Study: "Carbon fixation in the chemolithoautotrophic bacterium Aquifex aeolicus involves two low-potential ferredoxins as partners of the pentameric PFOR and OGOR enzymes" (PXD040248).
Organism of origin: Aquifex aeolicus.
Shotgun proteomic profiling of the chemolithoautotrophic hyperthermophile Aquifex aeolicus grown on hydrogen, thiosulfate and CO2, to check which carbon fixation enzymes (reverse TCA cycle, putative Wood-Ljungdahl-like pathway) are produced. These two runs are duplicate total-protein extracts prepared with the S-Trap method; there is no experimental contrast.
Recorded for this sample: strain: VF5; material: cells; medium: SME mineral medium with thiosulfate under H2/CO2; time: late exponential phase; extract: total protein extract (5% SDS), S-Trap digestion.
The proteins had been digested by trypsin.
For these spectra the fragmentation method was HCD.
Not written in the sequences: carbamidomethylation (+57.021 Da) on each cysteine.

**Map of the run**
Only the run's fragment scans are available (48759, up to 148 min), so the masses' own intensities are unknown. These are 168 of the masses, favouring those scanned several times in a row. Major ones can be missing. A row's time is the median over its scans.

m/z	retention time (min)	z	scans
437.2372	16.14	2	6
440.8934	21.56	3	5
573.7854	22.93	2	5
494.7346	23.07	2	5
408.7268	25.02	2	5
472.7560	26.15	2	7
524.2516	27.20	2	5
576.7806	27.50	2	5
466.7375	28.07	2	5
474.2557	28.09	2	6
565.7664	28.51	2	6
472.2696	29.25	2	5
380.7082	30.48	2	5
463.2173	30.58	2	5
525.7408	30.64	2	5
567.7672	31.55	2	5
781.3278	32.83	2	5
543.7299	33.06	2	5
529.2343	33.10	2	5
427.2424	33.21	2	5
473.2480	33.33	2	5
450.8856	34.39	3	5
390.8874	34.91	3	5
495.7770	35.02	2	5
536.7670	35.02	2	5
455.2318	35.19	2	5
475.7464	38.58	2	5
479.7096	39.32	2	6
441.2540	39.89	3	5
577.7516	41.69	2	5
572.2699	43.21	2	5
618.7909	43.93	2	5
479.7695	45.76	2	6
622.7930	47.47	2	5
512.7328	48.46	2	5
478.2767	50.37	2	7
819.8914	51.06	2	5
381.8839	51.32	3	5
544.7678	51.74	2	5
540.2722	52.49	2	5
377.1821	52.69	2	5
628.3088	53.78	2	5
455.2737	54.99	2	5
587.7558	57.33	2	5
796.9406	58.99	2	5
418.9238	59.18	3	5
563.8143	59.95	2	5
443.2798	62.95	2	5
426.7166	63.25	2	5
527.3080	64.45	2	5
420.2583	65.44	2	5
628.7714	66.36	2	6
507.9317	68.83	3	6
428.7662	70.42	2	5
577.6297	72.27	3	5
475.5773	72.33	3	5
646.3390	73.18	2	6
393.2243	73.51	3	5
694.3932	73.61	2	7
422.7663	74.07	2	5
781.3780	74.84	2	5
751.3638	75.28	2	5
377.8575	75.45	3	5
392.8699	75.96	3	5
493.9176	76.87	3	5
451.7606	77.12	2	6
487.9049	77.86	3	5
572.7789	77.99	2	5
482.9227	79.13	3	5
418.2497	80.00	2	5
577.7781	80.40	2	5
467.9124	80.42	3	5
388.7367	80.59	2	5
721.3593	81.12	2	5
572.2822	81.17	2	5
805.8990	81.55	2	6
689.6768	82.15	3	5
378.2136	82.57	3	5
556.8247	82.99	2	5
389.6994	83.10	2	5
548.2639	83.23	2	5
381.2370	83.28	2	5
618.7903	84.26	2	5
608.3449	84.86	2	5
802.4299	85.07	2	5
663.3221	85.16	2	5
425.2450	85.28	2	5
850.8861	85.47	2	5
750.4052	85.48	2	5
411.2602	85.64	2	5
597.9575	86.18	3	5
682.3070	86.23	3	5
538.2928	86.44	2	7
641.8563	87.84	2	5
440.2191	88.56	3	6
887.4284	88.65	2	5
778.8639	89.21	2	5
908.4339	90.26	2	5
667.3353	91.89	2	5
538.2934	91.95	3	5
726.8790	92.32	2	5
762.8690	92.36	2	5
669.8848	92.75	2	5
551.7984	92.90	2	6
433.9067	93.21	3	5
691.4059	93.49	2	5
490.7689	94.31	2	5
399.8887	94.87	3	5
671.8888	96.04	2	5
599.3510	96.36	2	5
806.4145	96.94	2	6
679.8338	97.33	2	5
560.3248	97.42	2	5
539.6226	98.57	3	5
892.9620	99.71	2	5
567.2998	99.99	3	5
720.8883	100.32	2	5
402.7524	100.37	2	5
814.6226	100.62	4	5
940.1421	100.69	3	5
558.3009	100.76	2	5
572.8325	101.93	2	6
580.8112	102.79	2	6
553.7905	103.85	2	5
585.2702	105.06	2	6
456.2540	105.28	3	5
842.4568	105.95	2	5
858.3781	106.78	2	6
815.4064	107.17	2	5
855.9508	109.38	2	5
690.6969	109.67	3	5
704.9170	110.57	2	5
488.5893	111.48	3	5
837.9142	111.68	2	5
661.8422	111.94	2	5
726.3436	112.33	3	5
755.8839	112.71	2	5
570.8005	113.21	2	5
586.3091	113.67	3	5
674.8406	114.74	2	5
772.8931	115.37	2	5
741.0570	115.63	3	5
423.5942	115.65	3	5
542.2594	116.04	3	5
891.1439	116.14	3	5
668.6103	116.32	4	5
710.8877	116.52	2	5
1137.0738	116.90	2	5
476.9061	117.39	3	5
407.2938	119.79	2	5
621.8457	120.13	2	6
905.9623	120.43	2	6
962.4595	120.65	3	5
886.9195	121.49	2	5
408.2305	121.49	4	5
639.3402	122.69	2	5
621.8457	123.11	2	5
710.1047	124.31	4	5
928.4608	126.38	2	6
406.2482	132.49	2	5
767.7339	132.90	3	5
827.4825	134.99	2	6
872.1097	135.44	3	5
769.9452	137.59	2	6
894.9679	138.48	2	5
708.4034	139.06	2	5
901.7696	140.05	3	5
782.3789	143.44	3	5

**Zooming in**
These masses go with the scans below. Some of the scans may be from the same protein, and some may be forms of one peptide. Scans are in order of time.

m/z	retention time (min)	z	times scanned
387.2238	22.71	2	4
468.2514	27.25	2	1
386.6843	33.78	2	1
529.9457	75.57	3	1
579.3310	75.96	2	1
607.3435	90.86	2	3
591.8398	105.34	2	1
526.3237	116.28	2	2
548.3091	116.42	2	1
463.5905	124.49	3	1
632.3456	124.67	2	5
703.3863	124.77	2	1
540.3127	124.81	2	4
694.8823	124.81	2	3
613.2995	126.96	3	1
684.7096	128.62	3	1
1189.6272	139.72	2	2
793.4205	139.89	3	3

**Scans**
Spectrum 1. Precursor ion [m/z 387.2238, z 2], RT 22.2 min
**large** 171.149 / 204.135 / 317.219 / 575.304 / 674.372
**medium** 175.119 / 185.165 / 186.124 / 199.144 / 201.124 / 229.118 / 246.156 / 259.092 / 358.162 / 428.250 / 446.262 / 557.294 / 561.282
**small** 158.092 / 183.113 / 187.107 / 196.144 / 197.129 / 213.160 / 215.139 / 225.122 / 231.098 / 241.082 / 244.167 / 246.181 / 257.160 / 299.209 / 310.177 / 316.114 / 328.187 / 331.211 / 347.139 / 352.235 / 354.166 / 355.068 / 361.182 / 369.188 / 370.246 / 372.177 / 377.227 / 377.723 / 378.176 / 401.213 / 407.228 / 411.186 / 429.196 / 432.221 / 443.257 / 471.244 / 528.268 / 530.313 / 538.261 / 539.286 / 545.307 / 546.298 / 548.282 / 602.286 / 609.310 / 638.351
What it could be:
#1 VVEELGK: possible, 60%
#2 VVEEIGK: unlikely, 35%
Source protein: Roadblock/LAMTOR2 domain-containing protein (aq_1847, O67700)
Peak annotations for the first candidate: 204.135 is y2, 317.219 is y3, 446.262 is y4, 575.304 is y5, 674.372 is y6, 199.144 is b2, 328.187 is b3, 186.124 is y2-H2O, 187.107 is y2-NH3, 299.209 is y3-H2O, 428.250 is y4-H2O, 557.294 is y5-H2O, 310.177 is b3-H2O, 171.149 is a2, 201.124 is int VE-CO, 229.118 is int VE, 231.098 is int EE-CO, 241.082 is int EE-H2O, 259.092 is int EE, 354.166 is int EEL-H2O, 358.162 is int VEE, 372.177 is int EEL, 429.196 is int EELG, 471.244 is int VEEL

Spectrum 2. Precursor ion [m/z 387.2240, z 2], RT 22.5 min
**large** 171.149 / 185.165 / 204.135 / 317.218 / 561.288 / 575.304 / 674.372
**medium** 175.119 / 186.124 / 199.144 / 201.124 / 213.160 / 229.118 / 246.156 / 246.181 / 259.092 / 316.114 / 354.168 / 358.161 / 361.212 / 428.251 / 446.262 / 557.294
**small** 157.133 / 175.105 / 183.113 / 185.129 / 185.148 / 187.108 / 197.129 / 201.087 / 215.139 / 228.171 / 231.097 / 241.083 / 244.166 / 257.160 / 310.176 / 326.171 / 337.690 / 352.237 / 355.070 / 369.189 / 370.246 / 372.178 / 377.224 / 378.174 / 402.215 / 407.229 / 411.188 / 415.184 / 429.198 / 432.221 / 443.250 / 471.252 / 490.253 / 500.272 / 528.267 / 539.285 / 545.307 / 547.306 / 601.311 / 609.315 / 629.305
What it could be:
#1 VVEELGK: possible, 60%
#2 VVEEIGK: unlikely, 35%
Source protein: Roadblock/LAMTOR2 domain-containing protein (aq_1847, O67700)
Peak annotations for the first candidate: 204.135 is y2, 317.218 is y3, 446.262 is y4, 575.304 is y5, 674.372 is y6, 337.690 is y6++, 199.144 is b2, 186.124 is y2-H2O, 187.108 is y2-NH3, 428.251 is y4-H2O, 557.294 is y5-H2O, 310.176 is b3-H2O, 171.149 is a2, 201.124 is int VE-CO, 229.118 is int VE, 231.097 is int EE-CO, 241.083 is int EE-H2O, 259.092 is int EE, 354.168 is int EEL-H2O, 358.161 is int VEE, 372.178 is int EEL, 429.198 is int EELG

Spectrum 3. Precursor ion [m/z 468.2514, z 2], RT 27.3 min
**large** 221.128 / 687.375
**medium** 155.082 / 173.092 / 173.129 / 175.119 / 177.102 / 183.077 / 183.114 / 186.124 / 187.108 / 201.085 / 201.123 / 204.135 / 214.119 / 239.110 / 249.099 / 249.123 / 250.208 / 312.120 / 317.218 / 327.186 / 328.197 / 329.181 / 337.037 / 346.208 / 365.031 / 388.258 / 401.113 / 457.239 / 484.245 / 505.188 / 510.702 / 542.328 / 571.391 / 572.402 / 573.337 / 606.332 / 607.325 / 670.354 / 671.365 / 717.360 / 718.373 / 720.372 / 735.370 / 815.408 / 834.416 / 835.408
What it could be:
#1 TFNVQQAK: probable, 90%
Source protein: Selenocysteine-specific elongation factor (selB, O67141)
Peak annotations: 346.208 is y3, 573.337 is y5, 687.375 is y6, 249.123 is b2, 201.123 is y2-NH3, 328.197 is y3-H2O, 329.181 is y3-NH3, 457.239 is y4-NH3, 670.354 is y6-NH3, 221.128 is a2

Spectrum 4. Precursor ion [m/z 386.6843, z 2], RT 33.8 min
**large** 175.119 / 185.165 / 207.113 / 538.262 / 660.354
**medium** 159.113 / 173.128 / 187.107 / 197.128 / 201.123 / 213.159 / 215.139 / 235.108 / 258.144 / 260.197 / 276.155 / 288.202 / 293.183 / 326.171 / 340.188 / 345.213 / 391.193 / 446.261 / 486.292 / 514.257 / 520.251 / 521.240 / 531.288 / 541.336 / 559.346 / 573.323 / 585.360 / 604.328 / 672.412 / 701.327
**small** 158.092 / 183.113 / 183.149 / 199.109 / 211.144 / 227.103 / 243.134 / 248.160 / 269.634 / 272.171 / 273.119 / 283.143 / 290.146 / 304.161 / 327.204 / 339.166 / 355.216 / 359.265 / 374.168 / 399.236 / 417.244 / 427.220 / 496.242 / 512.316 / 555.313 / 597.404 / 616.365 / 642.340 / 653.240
What it could be: not identified

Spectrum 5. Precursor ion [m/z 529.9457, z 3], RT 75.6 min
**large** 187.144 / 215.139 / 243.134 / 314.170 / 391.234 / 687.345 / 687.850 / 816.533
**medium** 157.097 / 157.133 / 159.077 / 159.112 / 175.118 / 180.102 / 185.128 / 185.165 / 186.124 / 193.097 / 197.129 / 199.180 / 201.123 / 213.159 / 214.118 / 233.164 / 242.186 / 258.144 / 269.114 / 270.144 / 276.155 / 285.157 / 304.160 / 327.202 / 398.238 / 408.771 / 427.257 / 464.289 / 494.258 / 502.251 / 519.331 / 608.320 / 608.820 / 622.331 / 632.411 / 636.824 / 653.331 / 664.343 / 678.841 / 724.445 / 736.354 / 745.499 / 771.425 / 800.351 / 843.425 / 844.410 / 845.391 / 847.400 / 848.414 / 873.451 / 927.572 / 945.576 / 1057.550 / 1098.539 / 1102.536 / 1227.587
What it could be:
#1 TLTGIDTDRLPEEK: confident, 99%
Source protein: Selenocysteine-specific elongation factor (selB, O67141)
Peak annotations: 276.155 is y2, 502.251 is y4, 494.258 is y8++, 1102.536 is y9, 636.824 is y11++, 687.345 is y12++, 215.139 is b2, 258.144 is y2-H2O, 678.841 is y12-NH3++, 197.129 is b2-H2O, 187.144 is a2, 687.850 is y12++ iso1

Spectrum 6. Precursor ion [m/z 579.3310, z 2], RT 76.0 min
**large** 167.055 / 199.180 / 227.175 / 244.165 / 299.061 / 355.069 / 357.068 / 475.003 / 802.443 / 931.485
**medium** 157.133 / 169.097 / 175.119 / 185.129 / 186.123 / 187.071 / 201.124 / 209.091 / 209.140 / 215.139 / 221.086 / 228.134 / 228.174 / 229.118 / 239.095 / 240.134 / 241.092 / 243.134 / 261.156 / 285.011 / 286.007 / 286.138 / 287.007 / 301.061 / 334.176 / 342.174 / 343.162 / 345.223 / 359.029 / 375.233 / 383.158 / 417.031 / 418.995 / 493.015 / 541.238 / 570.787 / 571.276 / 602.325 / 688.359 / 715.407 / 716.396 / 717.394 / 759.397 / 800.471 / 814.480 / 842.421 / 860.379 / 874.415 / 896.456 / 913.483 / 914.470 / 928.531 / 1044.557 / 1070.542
What it could be:
#1 LLESINNLNK: confident, 99%
Source protein: Selenocysteine-specific elongation factor (selB, O67141)
Peak annotations: 261.156 is y2, 602.325 is y5, 715.407 is y6, 802.443 is y7, 931.485 is y8, 1044.557 is y9, 227.175 is b2, 913.483 is y8-H2O, 199.180 is a2

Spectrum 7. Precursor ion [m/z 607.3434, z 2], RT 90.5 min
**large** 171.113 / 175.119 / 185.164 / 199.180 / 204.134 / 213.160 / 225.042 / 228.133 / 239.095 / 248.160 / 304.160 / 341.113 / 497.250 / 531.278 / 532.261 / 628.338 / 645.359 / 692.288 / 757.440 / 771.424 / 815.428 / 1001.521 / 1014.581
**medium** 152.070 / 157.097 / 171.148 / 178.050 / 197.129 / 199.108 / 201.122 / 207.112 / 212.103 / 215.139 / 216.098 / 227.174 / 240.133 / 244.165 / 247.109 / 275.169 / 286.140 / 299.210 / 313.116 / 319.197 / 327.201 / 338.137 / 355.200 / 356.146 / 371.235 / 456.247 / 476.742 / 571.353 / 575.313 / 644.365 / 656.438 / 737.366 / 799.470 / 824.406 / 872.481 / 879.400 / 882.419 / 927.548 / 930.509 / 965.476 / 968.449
What it could be:
#1 IVNELIIDER: confident, 99%
Source protein: Selenocysteine-specific elongation factor (selB, O67141)
Peak annotations: 175.119 is y1, 304.160 is y2, 645.359 is y5, 1001.521 is y8, 213.160 is b2, 327.201 is b3, 456.247 is b4, 628.338 is y5-NH3, 185.164 is a2, 299.210 is a3
Likely co-fragmented peptide: TPSGIIIPDTAK, 2+, precursor 606.85. Ions: 199.108 is b2, 286.140 is b3, 319.197 is y3, 531.278 is y5, 644.365 is y6, 757.440 is y7, 927.548 is y9, 1014.581 is y10

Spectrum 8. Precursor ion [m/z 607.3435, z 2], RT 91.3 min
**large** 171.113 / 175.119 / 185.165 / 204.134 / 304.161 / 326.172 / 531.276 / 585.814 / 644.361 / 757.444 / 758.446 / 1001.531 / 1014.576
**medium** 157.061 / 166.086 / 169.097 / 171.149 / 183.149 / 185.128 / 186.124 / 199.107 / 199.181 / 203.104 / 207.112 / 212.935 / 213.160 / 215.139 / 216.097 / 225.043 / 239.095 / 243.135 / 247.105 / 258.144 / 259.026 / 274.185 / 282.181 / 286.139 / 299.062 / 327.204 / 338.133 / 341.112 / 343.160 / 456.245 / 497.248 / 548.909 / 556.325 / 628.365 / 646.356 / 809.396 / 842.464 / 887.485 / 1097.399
The same precursor as scan 7. Shared peaks include scan 7's b2, b3, b4, y1, y2 and y8.
What it could be:
#1 IVNELIIDER: confident, 99%
Source protein: Selenocysteine-specific elongation factor (selB, O67141)
Peak annotations: 175.119 is y1, 304.161 is y2, 758.446 is y6, 887.485 is y7, 1001.531 is y8, 213.160 is b2, 327.204 is b3, 456.245 is b4, 185.165 is a2, 343.160 is int VNE

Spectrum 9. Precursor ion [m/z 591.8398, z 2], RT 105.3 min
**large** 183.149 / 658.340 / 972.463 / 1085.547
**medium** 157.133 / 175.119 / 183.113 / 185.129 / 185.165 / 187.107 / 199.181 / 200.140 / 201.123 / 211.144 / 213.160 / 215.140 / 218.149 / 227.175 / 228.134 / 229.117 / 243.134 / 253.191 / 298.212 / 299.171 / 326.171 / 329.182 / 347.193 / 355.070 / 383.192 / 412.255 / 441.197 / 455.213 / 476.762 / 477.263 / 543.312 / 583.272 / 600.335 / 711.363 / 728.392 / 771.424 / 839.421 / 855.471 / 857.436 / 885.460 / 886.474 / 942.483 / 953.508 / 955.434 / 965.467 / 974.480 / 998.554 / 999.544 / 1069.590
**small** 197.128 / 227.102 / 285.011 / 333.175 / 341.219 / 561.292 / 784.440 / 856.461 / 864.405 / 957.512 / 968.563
What it could be:
#1 IALNLPEVDAK: confident, 99%
Source protein: Selenocysteine-specific elongation factor (selB, O67141)
Peak annotations: 218.149 is y2, 333.175 is y3, 561.292 is y5, 658.340 is y6, 771.424 is y7, 885.460 is y8, 998.554 is y9, 1069.590 is y10, 185.129 is b2, 298.212 is b3, 412.255 is b4, 200.140 is y2-H2O, 201.123 is y2-NH3, 157.133 is a2, 299.171 is int ALN, 326.171 is int PEV, 341.219 is int LNL, 441.197 is int PEVD

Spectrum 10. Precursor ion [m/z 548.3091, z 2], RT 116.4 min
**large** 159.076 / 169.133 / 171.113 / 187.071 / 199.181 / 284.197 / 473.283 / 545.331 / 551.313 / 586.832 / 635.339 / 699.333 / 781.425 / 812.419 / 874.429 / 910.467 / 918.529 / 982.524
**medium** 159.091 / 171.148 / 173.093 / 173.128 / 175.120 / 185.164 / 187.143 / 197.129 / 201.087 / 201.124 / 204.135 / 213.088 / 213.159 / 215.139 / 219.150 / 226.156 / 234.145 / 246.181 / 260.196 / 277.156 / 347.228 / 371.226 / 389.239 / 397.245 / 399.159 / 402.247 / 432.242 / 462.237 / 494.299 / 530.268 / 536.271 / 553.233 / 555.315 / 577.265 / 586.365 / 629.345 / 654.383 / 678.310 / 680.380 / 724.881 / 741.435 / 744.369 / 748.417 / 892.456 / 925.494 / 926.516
What it could be:
#1 LGLIYM[+15.9949]EIK: confident, 99%
Source protein: Roadblock/LAMTOR2 domain-containing protein (aq_1847, O67700)
Peak annotations: 260.196 is y2, 389.239 is y3, 536.271 is y4, 699.333 is y5, 812.419 is y6, 925.494 is y7, 982.524 is y8, 171.113 is b2, 284.197 is b3, 371.226 is y3-H2O, 635.339 is y5-CH4SO, 748.417 is y6-CH4SO, 918.529 is y8-CH4SO, 553.233 is int IYM[+15.9949]E

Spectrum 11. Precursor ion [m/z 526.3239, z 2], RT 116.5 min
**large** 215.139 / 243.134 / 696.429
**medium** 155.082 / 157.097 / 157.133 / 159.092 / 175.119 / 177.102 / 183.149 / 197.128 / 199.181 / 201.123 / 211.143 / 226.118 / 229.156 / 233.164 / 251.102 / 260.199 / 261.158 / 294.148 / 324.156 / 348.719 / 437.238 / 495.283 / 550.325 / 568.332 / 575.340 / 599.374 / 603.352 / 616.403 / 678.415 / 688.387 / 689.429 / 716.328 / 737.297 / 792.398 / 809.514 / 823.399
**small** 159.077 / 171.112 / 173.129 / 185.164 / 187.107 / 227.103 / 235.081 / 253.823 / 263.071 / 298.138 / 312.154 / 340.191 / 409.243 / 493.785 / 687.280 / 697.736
What it could be: no reliable match

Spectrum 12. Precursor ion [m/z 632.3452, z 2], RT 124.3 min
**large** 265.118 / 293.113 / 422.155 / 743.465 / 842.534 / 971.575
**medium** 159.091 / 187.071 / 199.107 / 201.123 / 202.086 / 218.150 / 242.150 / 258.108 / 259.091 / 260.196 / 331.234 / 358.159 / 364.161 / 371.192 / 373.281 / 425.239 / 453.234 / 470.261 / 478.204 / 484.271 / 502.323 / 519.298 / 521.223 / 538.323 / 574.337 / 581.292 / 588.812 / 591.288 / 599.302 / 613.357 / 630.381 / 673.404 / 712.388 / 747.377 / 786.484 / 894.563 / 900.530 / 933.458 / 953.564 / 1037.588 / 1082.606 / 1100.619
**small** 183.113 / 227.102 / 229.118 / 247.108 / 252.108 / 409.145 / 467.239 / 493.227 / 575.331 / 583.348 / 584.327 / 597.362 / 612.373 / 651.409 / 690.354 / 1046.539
What it could be:
#1 YEEVLQELIK: confident, 99%
Source protein: Roadblock/LAMTOR2 domain-containing protein (aq_1847, O67700)
Peak annotations: 260.196 is y2, 373.281 is y3, 502.323 is y4, 630.381 is y5, 743.465 is y6, 842.534 is y7, 971.575 is y8, 1100.619 is y9, 293.113 is b2, 422.155 is b3, 521.223 is b4, 612.373 is y5-H2O, 613.357 is y5-NH3, 953.564 is y8-H2O, 1082.606 is y9-H2O, 265.118 is a2, 493.227 is a4, 201.123 is int EV-CO, 229.118 is int EV, 242.150 is int LQ, 258.108 is int QE, 259.091 is int EE, 358.159 is int EEV, 371.192 is int LQE, 470.261 is int EVLQ

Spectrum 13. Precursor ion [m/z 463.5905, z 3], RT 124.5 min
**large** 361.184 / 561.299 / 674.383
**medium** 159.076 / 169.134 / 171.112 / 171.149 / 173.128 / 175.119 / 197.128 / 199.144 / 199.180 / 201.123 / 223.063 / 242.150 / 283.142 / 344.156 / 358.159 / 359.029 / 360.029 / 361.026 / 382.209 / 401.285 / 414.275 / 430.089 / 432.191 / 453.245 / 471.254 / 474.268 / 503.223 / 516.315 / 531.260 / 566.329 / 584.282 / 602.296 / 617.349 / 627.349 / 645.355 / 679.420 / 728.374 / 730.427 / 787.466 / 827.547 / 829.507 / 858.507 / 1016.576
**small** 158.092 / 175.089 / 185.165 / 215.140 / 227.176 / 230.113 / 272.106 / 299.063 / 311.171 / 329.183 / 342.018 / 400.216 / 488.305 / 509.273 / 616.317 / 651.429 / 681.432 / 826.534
What it could be:
#1 VAAMSAAILSLGER: confident, 99%
Source protein: Roadblock/LAMTOR2 domain-containing protein (aq_1847, O67700)
Peak annotations: 175.119 is y1, 361.184 is y3, 474.268 is y4, 561.299 is y5, 674.383 is y6, 787.466 is y7, 858.507 is y8, 1016.576 is y10, 645.355 is y13++, 171.112 is b2, 242.150 is b3, 531.260 is b6, 602.296 is b7, 158.092 is y1-NH3, 344.156 is y3-NH3, 329.183 is y6-NH3++, 584.282 is b7-H2O, 159.076 is int SA, 173.128 is int LS-CO, 199.180 is int IL-CO, 201.123 is int LS, 227.176 is int IL, 230.113 is int SAA

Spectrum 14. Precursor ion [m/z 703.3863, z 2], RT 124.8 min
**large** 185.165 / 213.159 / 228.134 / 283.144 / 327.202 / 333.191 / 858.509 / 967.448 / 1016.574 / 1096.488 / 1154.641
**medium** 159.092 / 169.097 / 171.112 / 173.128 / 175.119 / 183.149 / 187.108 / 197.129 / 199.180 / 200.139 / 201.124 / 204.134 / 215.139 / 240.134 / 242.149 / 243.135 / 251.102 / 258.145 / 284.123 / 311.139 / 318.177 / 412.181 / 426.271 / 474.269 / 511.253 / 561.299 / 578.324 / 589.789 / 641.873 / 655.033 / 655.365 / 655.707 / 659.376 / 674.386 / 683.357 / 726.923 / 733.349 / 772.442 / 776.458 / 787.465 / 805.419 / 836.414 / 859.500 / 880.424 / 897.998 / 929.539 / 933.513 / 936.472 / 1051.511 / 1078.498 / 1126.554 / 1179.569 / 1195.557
What it could be:
#1 VAAM[+15.9949]SAAILSLGER as its M+1 isotope: probable, 90%
Source protein: Roadblock/LAMTOR2 domain-containing protein (aq_1847, O67700)
Peak annotations: 175.119 is y1, 474.269 is y4, 561.299 is y5, 674.386 is y6, 787.465 is y7, 858.509 is y8, 929.539 is y9, 1016.574 is y10, 171.112 is b2, 242.149 is b3

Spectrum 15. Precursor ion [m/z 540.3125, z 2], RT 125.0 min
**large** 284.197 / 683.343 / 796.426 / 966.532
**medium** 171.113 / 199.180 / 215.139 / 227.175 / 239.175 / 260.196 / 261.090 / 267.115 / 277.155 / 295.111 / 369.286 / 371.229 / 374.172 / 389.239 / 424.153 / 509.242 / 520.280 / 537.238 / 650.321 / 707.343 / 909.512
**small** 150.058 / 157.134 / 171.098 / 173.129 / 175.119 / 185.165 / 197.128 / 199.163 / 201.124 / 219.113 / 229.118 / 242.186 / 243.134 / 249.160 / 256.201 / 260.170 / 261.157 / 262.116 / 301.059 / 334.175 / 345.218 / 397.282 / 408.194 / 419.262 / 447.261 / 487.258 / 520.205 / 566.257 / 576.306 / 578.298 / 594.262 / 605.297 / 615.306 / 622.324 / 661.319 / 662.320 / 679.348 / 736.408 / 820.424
Compared with scan 10, the neutral mass is about 15.99 Da lighter. Shared peaks include scan 10's b2, b3, y2 and y3. Shifted by that mass: that scan's y4 to 520.280, y5 to 683.343, y6 to 796.426, y7 to 909.512, y8 to 966.532.
What it could be:
#1 LGLIYMEIK: confident, 99%
Source protein: Roadblock/LAMTOR2 domain-containing protein (aq_1847, O67700)
Peak annotations: 260.196 is y2, 389.239 is y3, 520.280 is y4, 683.343 is y5, 796.426 is y6, 909.512 is y7, 966.532 is y8, 171.113 is b2, 284.197 is b3, 397.282 is b4, 820.424 is b7, 242.186 is y2-H2O, 371.229 is y3-H2O, 256.201 is a3, 369.286 is a4, 199.180 is int LI-CO, 215.139 is int EI-CO, 227.175 is int LI, 243.134 is int EI, 249.160 is int IY-CO, 261.090 is int ME, 267.115 is int YM-CO, 277.155 is int IY, 295.111 is int YM, 374.172 is int MEI, 408.194 is int IYM, 424.153 is int YME, 447.261 is int GLIY, 537.238 is int IYME

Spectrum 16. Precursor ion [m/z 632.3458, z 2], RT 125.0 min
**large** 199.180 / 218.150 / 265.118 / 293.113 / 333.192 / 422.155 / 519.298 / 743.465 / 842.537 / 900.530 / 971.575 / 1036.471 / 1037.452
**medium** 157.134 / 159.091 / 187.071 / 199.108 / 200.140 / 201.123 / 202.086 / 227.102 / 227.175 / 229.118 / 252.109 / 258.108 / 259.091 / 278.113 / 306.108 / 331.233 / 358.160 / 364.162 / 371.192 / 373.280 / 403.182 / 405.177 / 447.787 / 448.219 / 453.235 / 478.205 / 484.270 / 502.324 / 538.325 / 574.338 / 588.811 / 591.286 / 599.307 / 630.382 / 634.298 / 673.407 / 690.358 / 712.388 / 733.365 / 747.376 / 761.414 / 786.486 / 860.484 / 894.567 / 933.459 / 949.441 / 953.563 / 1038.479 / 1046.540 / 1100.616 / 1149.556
Same precursor as scan 12. Shared peaks include scan 12's b3, y3, y4, y5, y6, y7, y8 and y9.
What it could be:
#1 YEEVLQELIK: confident, 99%
Source protein: Roadblock/LAMTOR2 domain-containing protein (aq_1847, O67700)
Peak annotations: 373.280 is y3, 502.324 is y4, 630.382 is y5, 743.465 is y6, 842.537 is y7, 971.575 is y8, 1100.616 is y9, 293.113 is b2, 422.155 is b3, 953.563 is y8-H2O, 265.118 is a2, 358.160 is int EEV, 371.192 is int LQE
Likely co-fragmented peptide: ILSSEVWDWK, 2+, precursor 631.82. Ions: 227.175 is b2, 333.192 is y2, 448.219 is y3, 634.298 is y4, 733.365 is y5, 949.441 is y7, 1036.471 is y8, 1149.556 is y9

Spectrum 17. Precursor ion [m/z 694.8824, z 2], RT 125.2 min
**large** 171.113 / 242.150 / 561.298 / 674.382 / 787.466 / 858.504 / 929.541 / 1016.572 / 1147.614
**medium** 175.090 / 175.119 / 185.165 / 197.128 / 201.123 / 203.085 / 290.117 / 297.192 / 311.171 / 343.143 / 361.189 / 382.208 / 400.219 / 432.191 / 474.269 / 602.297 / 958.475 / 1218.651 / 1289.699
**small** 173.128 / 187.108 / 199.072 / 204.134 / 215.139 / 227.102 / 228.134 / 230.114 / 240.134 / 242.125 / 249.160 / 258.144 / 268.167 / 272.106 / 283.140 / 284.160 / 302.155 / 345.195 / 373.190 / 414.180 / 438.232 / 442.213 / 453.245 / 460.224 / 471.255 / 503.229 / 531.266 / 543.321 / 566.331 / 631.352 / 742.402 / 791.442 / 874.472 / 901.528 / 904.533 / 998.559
Same neutral mass as scan 13, in a different charge state. Recurring here: scan 13's b7, y1, y4, y5, y6, y7, y8 and y10.
What it could be:
#1 VAAMSAAILSLGER: confident, 99%
Source protein: Roadblock/LAMTOR2 domain-containing protein (aq_1847, O67700)
Peak annotations: 175.119 is y1, 474.269 is y4, 561.298 is y5, 674.382 is y6, 787.466 is y7, 858.504 is y8, 929.541 is y9, 1016.572 is y10, 1147.614 is y11, 1218.651 is y12, 1289.699 is y13, 171.113 is b2, 242.150 is b3, 373.190 is b4, 460.224 is b5, 602.297 is b7, 998.559 is y10-H2O, 442.213 is b5-H2O, 345.195 is a4, 173.128 is int LS-CO, 175.090 is int AM-CO, 201.123 is int LS, 203.085 is int AM, 230.114 is int SAA, 240.134 is int SLG-H2O, 258.144 is int SLG, 272.106 is int AMS-H2O, 290.117 is int AMS

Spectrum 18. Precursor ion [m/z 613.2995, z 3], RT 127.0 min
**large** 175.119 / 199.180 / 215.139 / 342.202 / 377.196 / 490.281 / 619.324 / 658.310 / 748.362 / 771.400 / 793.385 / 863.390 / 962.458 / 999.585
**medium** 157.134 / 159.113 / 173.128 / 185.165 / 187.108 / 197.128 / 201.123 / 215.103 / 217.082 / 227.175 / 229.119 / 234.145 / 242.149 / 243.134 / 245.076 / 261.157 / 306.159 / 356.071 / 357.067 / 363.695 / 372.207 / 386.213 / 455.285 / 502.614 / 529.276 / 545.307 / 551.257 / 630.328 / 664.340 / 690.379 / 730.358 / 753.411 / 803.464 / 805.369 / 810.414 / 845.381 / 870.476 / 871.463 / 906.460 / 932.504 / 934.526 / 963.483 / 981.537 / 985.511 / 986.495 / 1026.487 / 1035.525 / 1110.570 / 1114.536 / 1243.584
What it could be: unidentified

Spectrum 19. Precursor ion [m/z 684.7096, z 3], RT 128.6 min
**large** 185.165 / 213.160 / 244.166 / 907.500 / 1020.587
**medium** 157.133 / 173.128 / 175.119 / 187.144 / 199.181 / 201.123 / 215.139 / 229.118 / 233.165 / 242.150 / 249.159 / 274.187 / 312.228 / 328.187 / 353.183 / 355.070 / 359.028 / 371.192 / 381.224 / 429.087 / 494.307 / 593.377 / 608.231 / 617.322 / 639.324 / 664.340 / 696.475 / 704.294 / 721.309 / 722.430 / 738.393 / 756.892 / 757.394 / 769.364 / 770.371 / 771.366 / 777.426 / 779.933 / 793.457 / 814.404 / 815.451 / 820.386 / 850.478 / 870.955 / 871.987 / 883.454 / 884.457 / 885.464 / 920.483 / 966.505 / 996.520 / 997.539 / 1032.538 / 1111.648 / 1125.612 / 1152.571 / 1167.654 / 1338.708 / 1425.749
What it could be:
#1 LVVLDSSGNFLGGAEVLHPK: confident, 99%
Source protein: Selenocysteine-specific elongation factor (selB, O67141)
Peak annotations: 244.166 is y2, 381.224 is y3, 494.307 is y4, 593.377 is y5, 793.457 is y7, 850.478 is y8, 907.500 is y9, 1020.587 is y10, 1167.654 is y11, 1338.708 is y13, 1425.749 is y14, 756.892 is y15++, 814.404 is y16++, 870.955 is y17++, 920.483 is y18++, 213.160 is b2, 312.228 is b3, 885.464 is b9, 1032.538 is b10, 185.165 is a2, 201.123 is int LD-CO, 229.118 is int LD, 328.187 is int VLD, 757.394 is y15++ iso1

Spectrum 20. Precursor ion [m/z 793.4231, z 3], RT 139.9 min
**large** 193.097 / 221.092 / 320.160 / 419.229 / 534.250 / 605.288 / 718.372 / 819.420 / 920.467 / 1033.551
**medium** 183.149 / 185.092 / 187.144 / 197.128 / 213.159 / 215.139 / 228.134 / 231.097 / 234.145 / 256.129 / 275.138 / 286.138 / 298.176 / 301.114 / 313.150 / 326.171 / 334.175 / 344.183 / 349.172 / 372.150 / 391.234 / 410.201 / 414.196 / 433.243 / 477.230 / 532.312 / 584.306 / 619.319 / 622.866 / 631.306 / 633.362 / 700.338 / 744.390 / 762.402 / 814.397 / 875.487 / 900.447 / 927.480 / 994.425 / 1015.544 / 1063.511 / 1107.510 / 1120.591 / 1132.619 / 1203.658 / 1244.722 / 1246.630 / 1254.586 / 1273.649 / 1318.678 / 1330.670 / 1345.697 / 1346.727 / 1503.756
What it could be:
#1 GYVVITEIGQDAVLTTLAGQDSK: confident, 99%
Source protein: Roadblock/LAMTOR2 domain-containing protein (aq_1847, O67700)
Peak annotations: 234.145 is y2, 349.172 is y3, 477.230 is y4, 534.250 is y5, 605.288 is y6, 718.372 is y7, 819.420 is y8, 920.467 is y9, 1033.551 is y10, 1132.619 is y11, 1203.658 is y12, 1318.678 is y13, 1503.756 is y15, 221.092 is b2, 320.160 is b3, 419.229 is b4, 532.312 is b5, 633.362 is b6, 762.402 is b7, 875.487 is b8, 1246.630 is b12, 1345.697 is b13, 1015.544 is y10-H2O, 744.390 is b7-H2O, 193.097 is a2, 391.234 is a4, 187.144 is int IT-CO, 197.128 is int IT-H2O, 213.159 is int VI, 215.139 is int IT, 231.097 is int TE, 286.138 is int DAV, 301.114 is int GQD, 326.171 is int ITE-H2O, 344.183 is int ITE, 372.150 is int GQDA, 414.196 is int IGQD

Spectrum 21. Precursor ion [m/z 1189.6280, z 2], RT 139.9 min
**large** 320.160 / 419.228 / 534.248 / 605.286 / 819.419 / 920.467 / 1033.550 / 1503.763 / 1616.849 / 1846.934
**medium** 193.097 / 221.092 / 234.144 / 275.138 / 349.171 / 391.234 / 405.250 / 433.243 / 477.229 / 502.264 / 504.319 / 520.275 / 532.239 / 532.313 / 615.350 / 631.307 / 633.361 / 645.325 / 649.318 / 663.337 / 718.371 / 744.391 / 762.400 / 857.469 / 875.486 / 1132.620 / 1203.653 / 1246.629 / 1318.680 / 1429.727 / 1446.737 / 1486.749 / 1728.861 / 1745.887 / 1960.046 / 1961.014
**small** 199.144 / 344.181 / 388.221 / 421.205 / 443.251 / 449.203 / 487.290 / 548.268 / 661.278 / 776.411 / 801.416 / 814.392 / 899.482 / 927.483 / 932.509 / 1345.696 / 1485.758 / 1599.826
The same neutral mass as scan 20, in a different charge state and at about the same time. Recurring here: scan 20's y7, y8, y9, y10, y11, y12, y13 and y15.
What it could be:
#1 GYVVITEIGQDAVLTTLAGQDSK: confident, 99%
Source protein: Roadblock/LAMTOR2 domain-containing protein (aq_1847, O67700)
Peak annotations: 234.144 is y2, 349.171 is y3, 477.229 is y4, 534.248 is y5, 605.286 is y6, 718.371 is y7, 819.419 is y8, 920.467 is y9, 1033.550 is y10, 1132.620 is y11, 1203.653 is y12, 1318.680 is y13, 1446.737 is y14, 1503.763 is y15, 1616.849 is y16, 1745.887 is y17, 1846.934 is y18, 221.092 is b2, 320.160 is b3, 419.228 is b4, 532.313 is b5, 633.361 is b6, 762.400 is b7, 875.486 is b8, 932.509 is b9, 1246.629 is b12, 1345.696 is b13, 801.416 is y8-H2O, 1429.727 is y14-NH3, 1485.758 is y15-H2O, 1599.826 is y16-NH3, 1728.861 is y17-NH3, 615.350 is b6-H2O, 744.391 is b7-H2O, 857.469 is b8-H2O, 193.097 is a2, 391.234 is a4, 504.319 is a5, 199.144 is int VV, 344.181 is int ITE, 443.251 is int VITE

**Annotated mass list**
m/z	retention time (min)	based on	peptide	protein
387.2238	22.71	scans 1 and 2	VVEELGK (I or L uncertain)	Roadblock/LAMTOR2 domain-containing protein (O67700)
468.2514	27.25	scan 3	TFNVQQAK	selB
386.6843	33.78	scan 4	unknown	-
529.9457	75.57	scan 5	TLTGIDTDRLPEEK	selB
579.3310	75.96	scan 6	LLESINNLNK	selB
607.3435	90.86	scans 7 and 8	IVNELIIDER	selB
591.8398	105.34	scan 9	IALNLPEVDAK	selB
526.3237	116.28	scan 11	unknown	-
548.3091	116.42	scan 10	LGLIYM[+15.9949]EIK	Roadblock/LAMTOR2 domain-containing protein (O67700)
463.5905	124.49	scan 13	VAAMSAAILSLGER	Roadblock/LAMTOR2 domain-containing protein (O67700)
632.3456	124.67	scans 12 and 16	YEEVLQELIK	Roadblock/LAMTOR2 domain-containing protein (O67700)
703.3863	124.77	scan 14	VAAM[+15.9949]SAAILSLGER as its M+1 isotope	Roadblock/LAMTOR2 domain-containing protein (O67700)
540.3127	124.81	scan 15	LGLIYMEIK	Roadblock/LAMTOR2 domain-containing protein (O67700)
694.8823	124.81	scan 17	VAAMSAAILSLGER	Roadblock/LAMTOR2 domain-containing protein (O67700)
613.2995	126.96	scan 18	unknown	-
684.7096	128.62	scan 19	LVVLDSSGNFLGGAEVLHPK	selB
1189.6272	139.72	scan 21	GYVVITEIGQDAVLTTLAGQDSK	Roadblock/LAMTOR2 domain-containing protein (O67700)
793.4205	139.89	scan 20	GYVVITEIGQDAVLTTLAGQDSK	Roadblock/LAMTOR2 domain-containing protein (O67700)

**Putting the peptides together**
- Scans 1, 2, 10, 12, 13, 14, 15, 16, 17, 20 and 21: 5 peptides of Roadblock/LAMTOR2 domain-containing protein (aq_1847, O67700). These scans cover residues 4-13, 43-63 and 76-107 of its 117 residues.
- Scans 3, 5, 6, 7, 8, 9 and 19: 6 peptides of Selenocysteine-specific elongation factor (selB, O67141). These scans cover residues 22-35, 167-176, 242-252, 323-342, 459-468 and 541-548 of its 582 residues.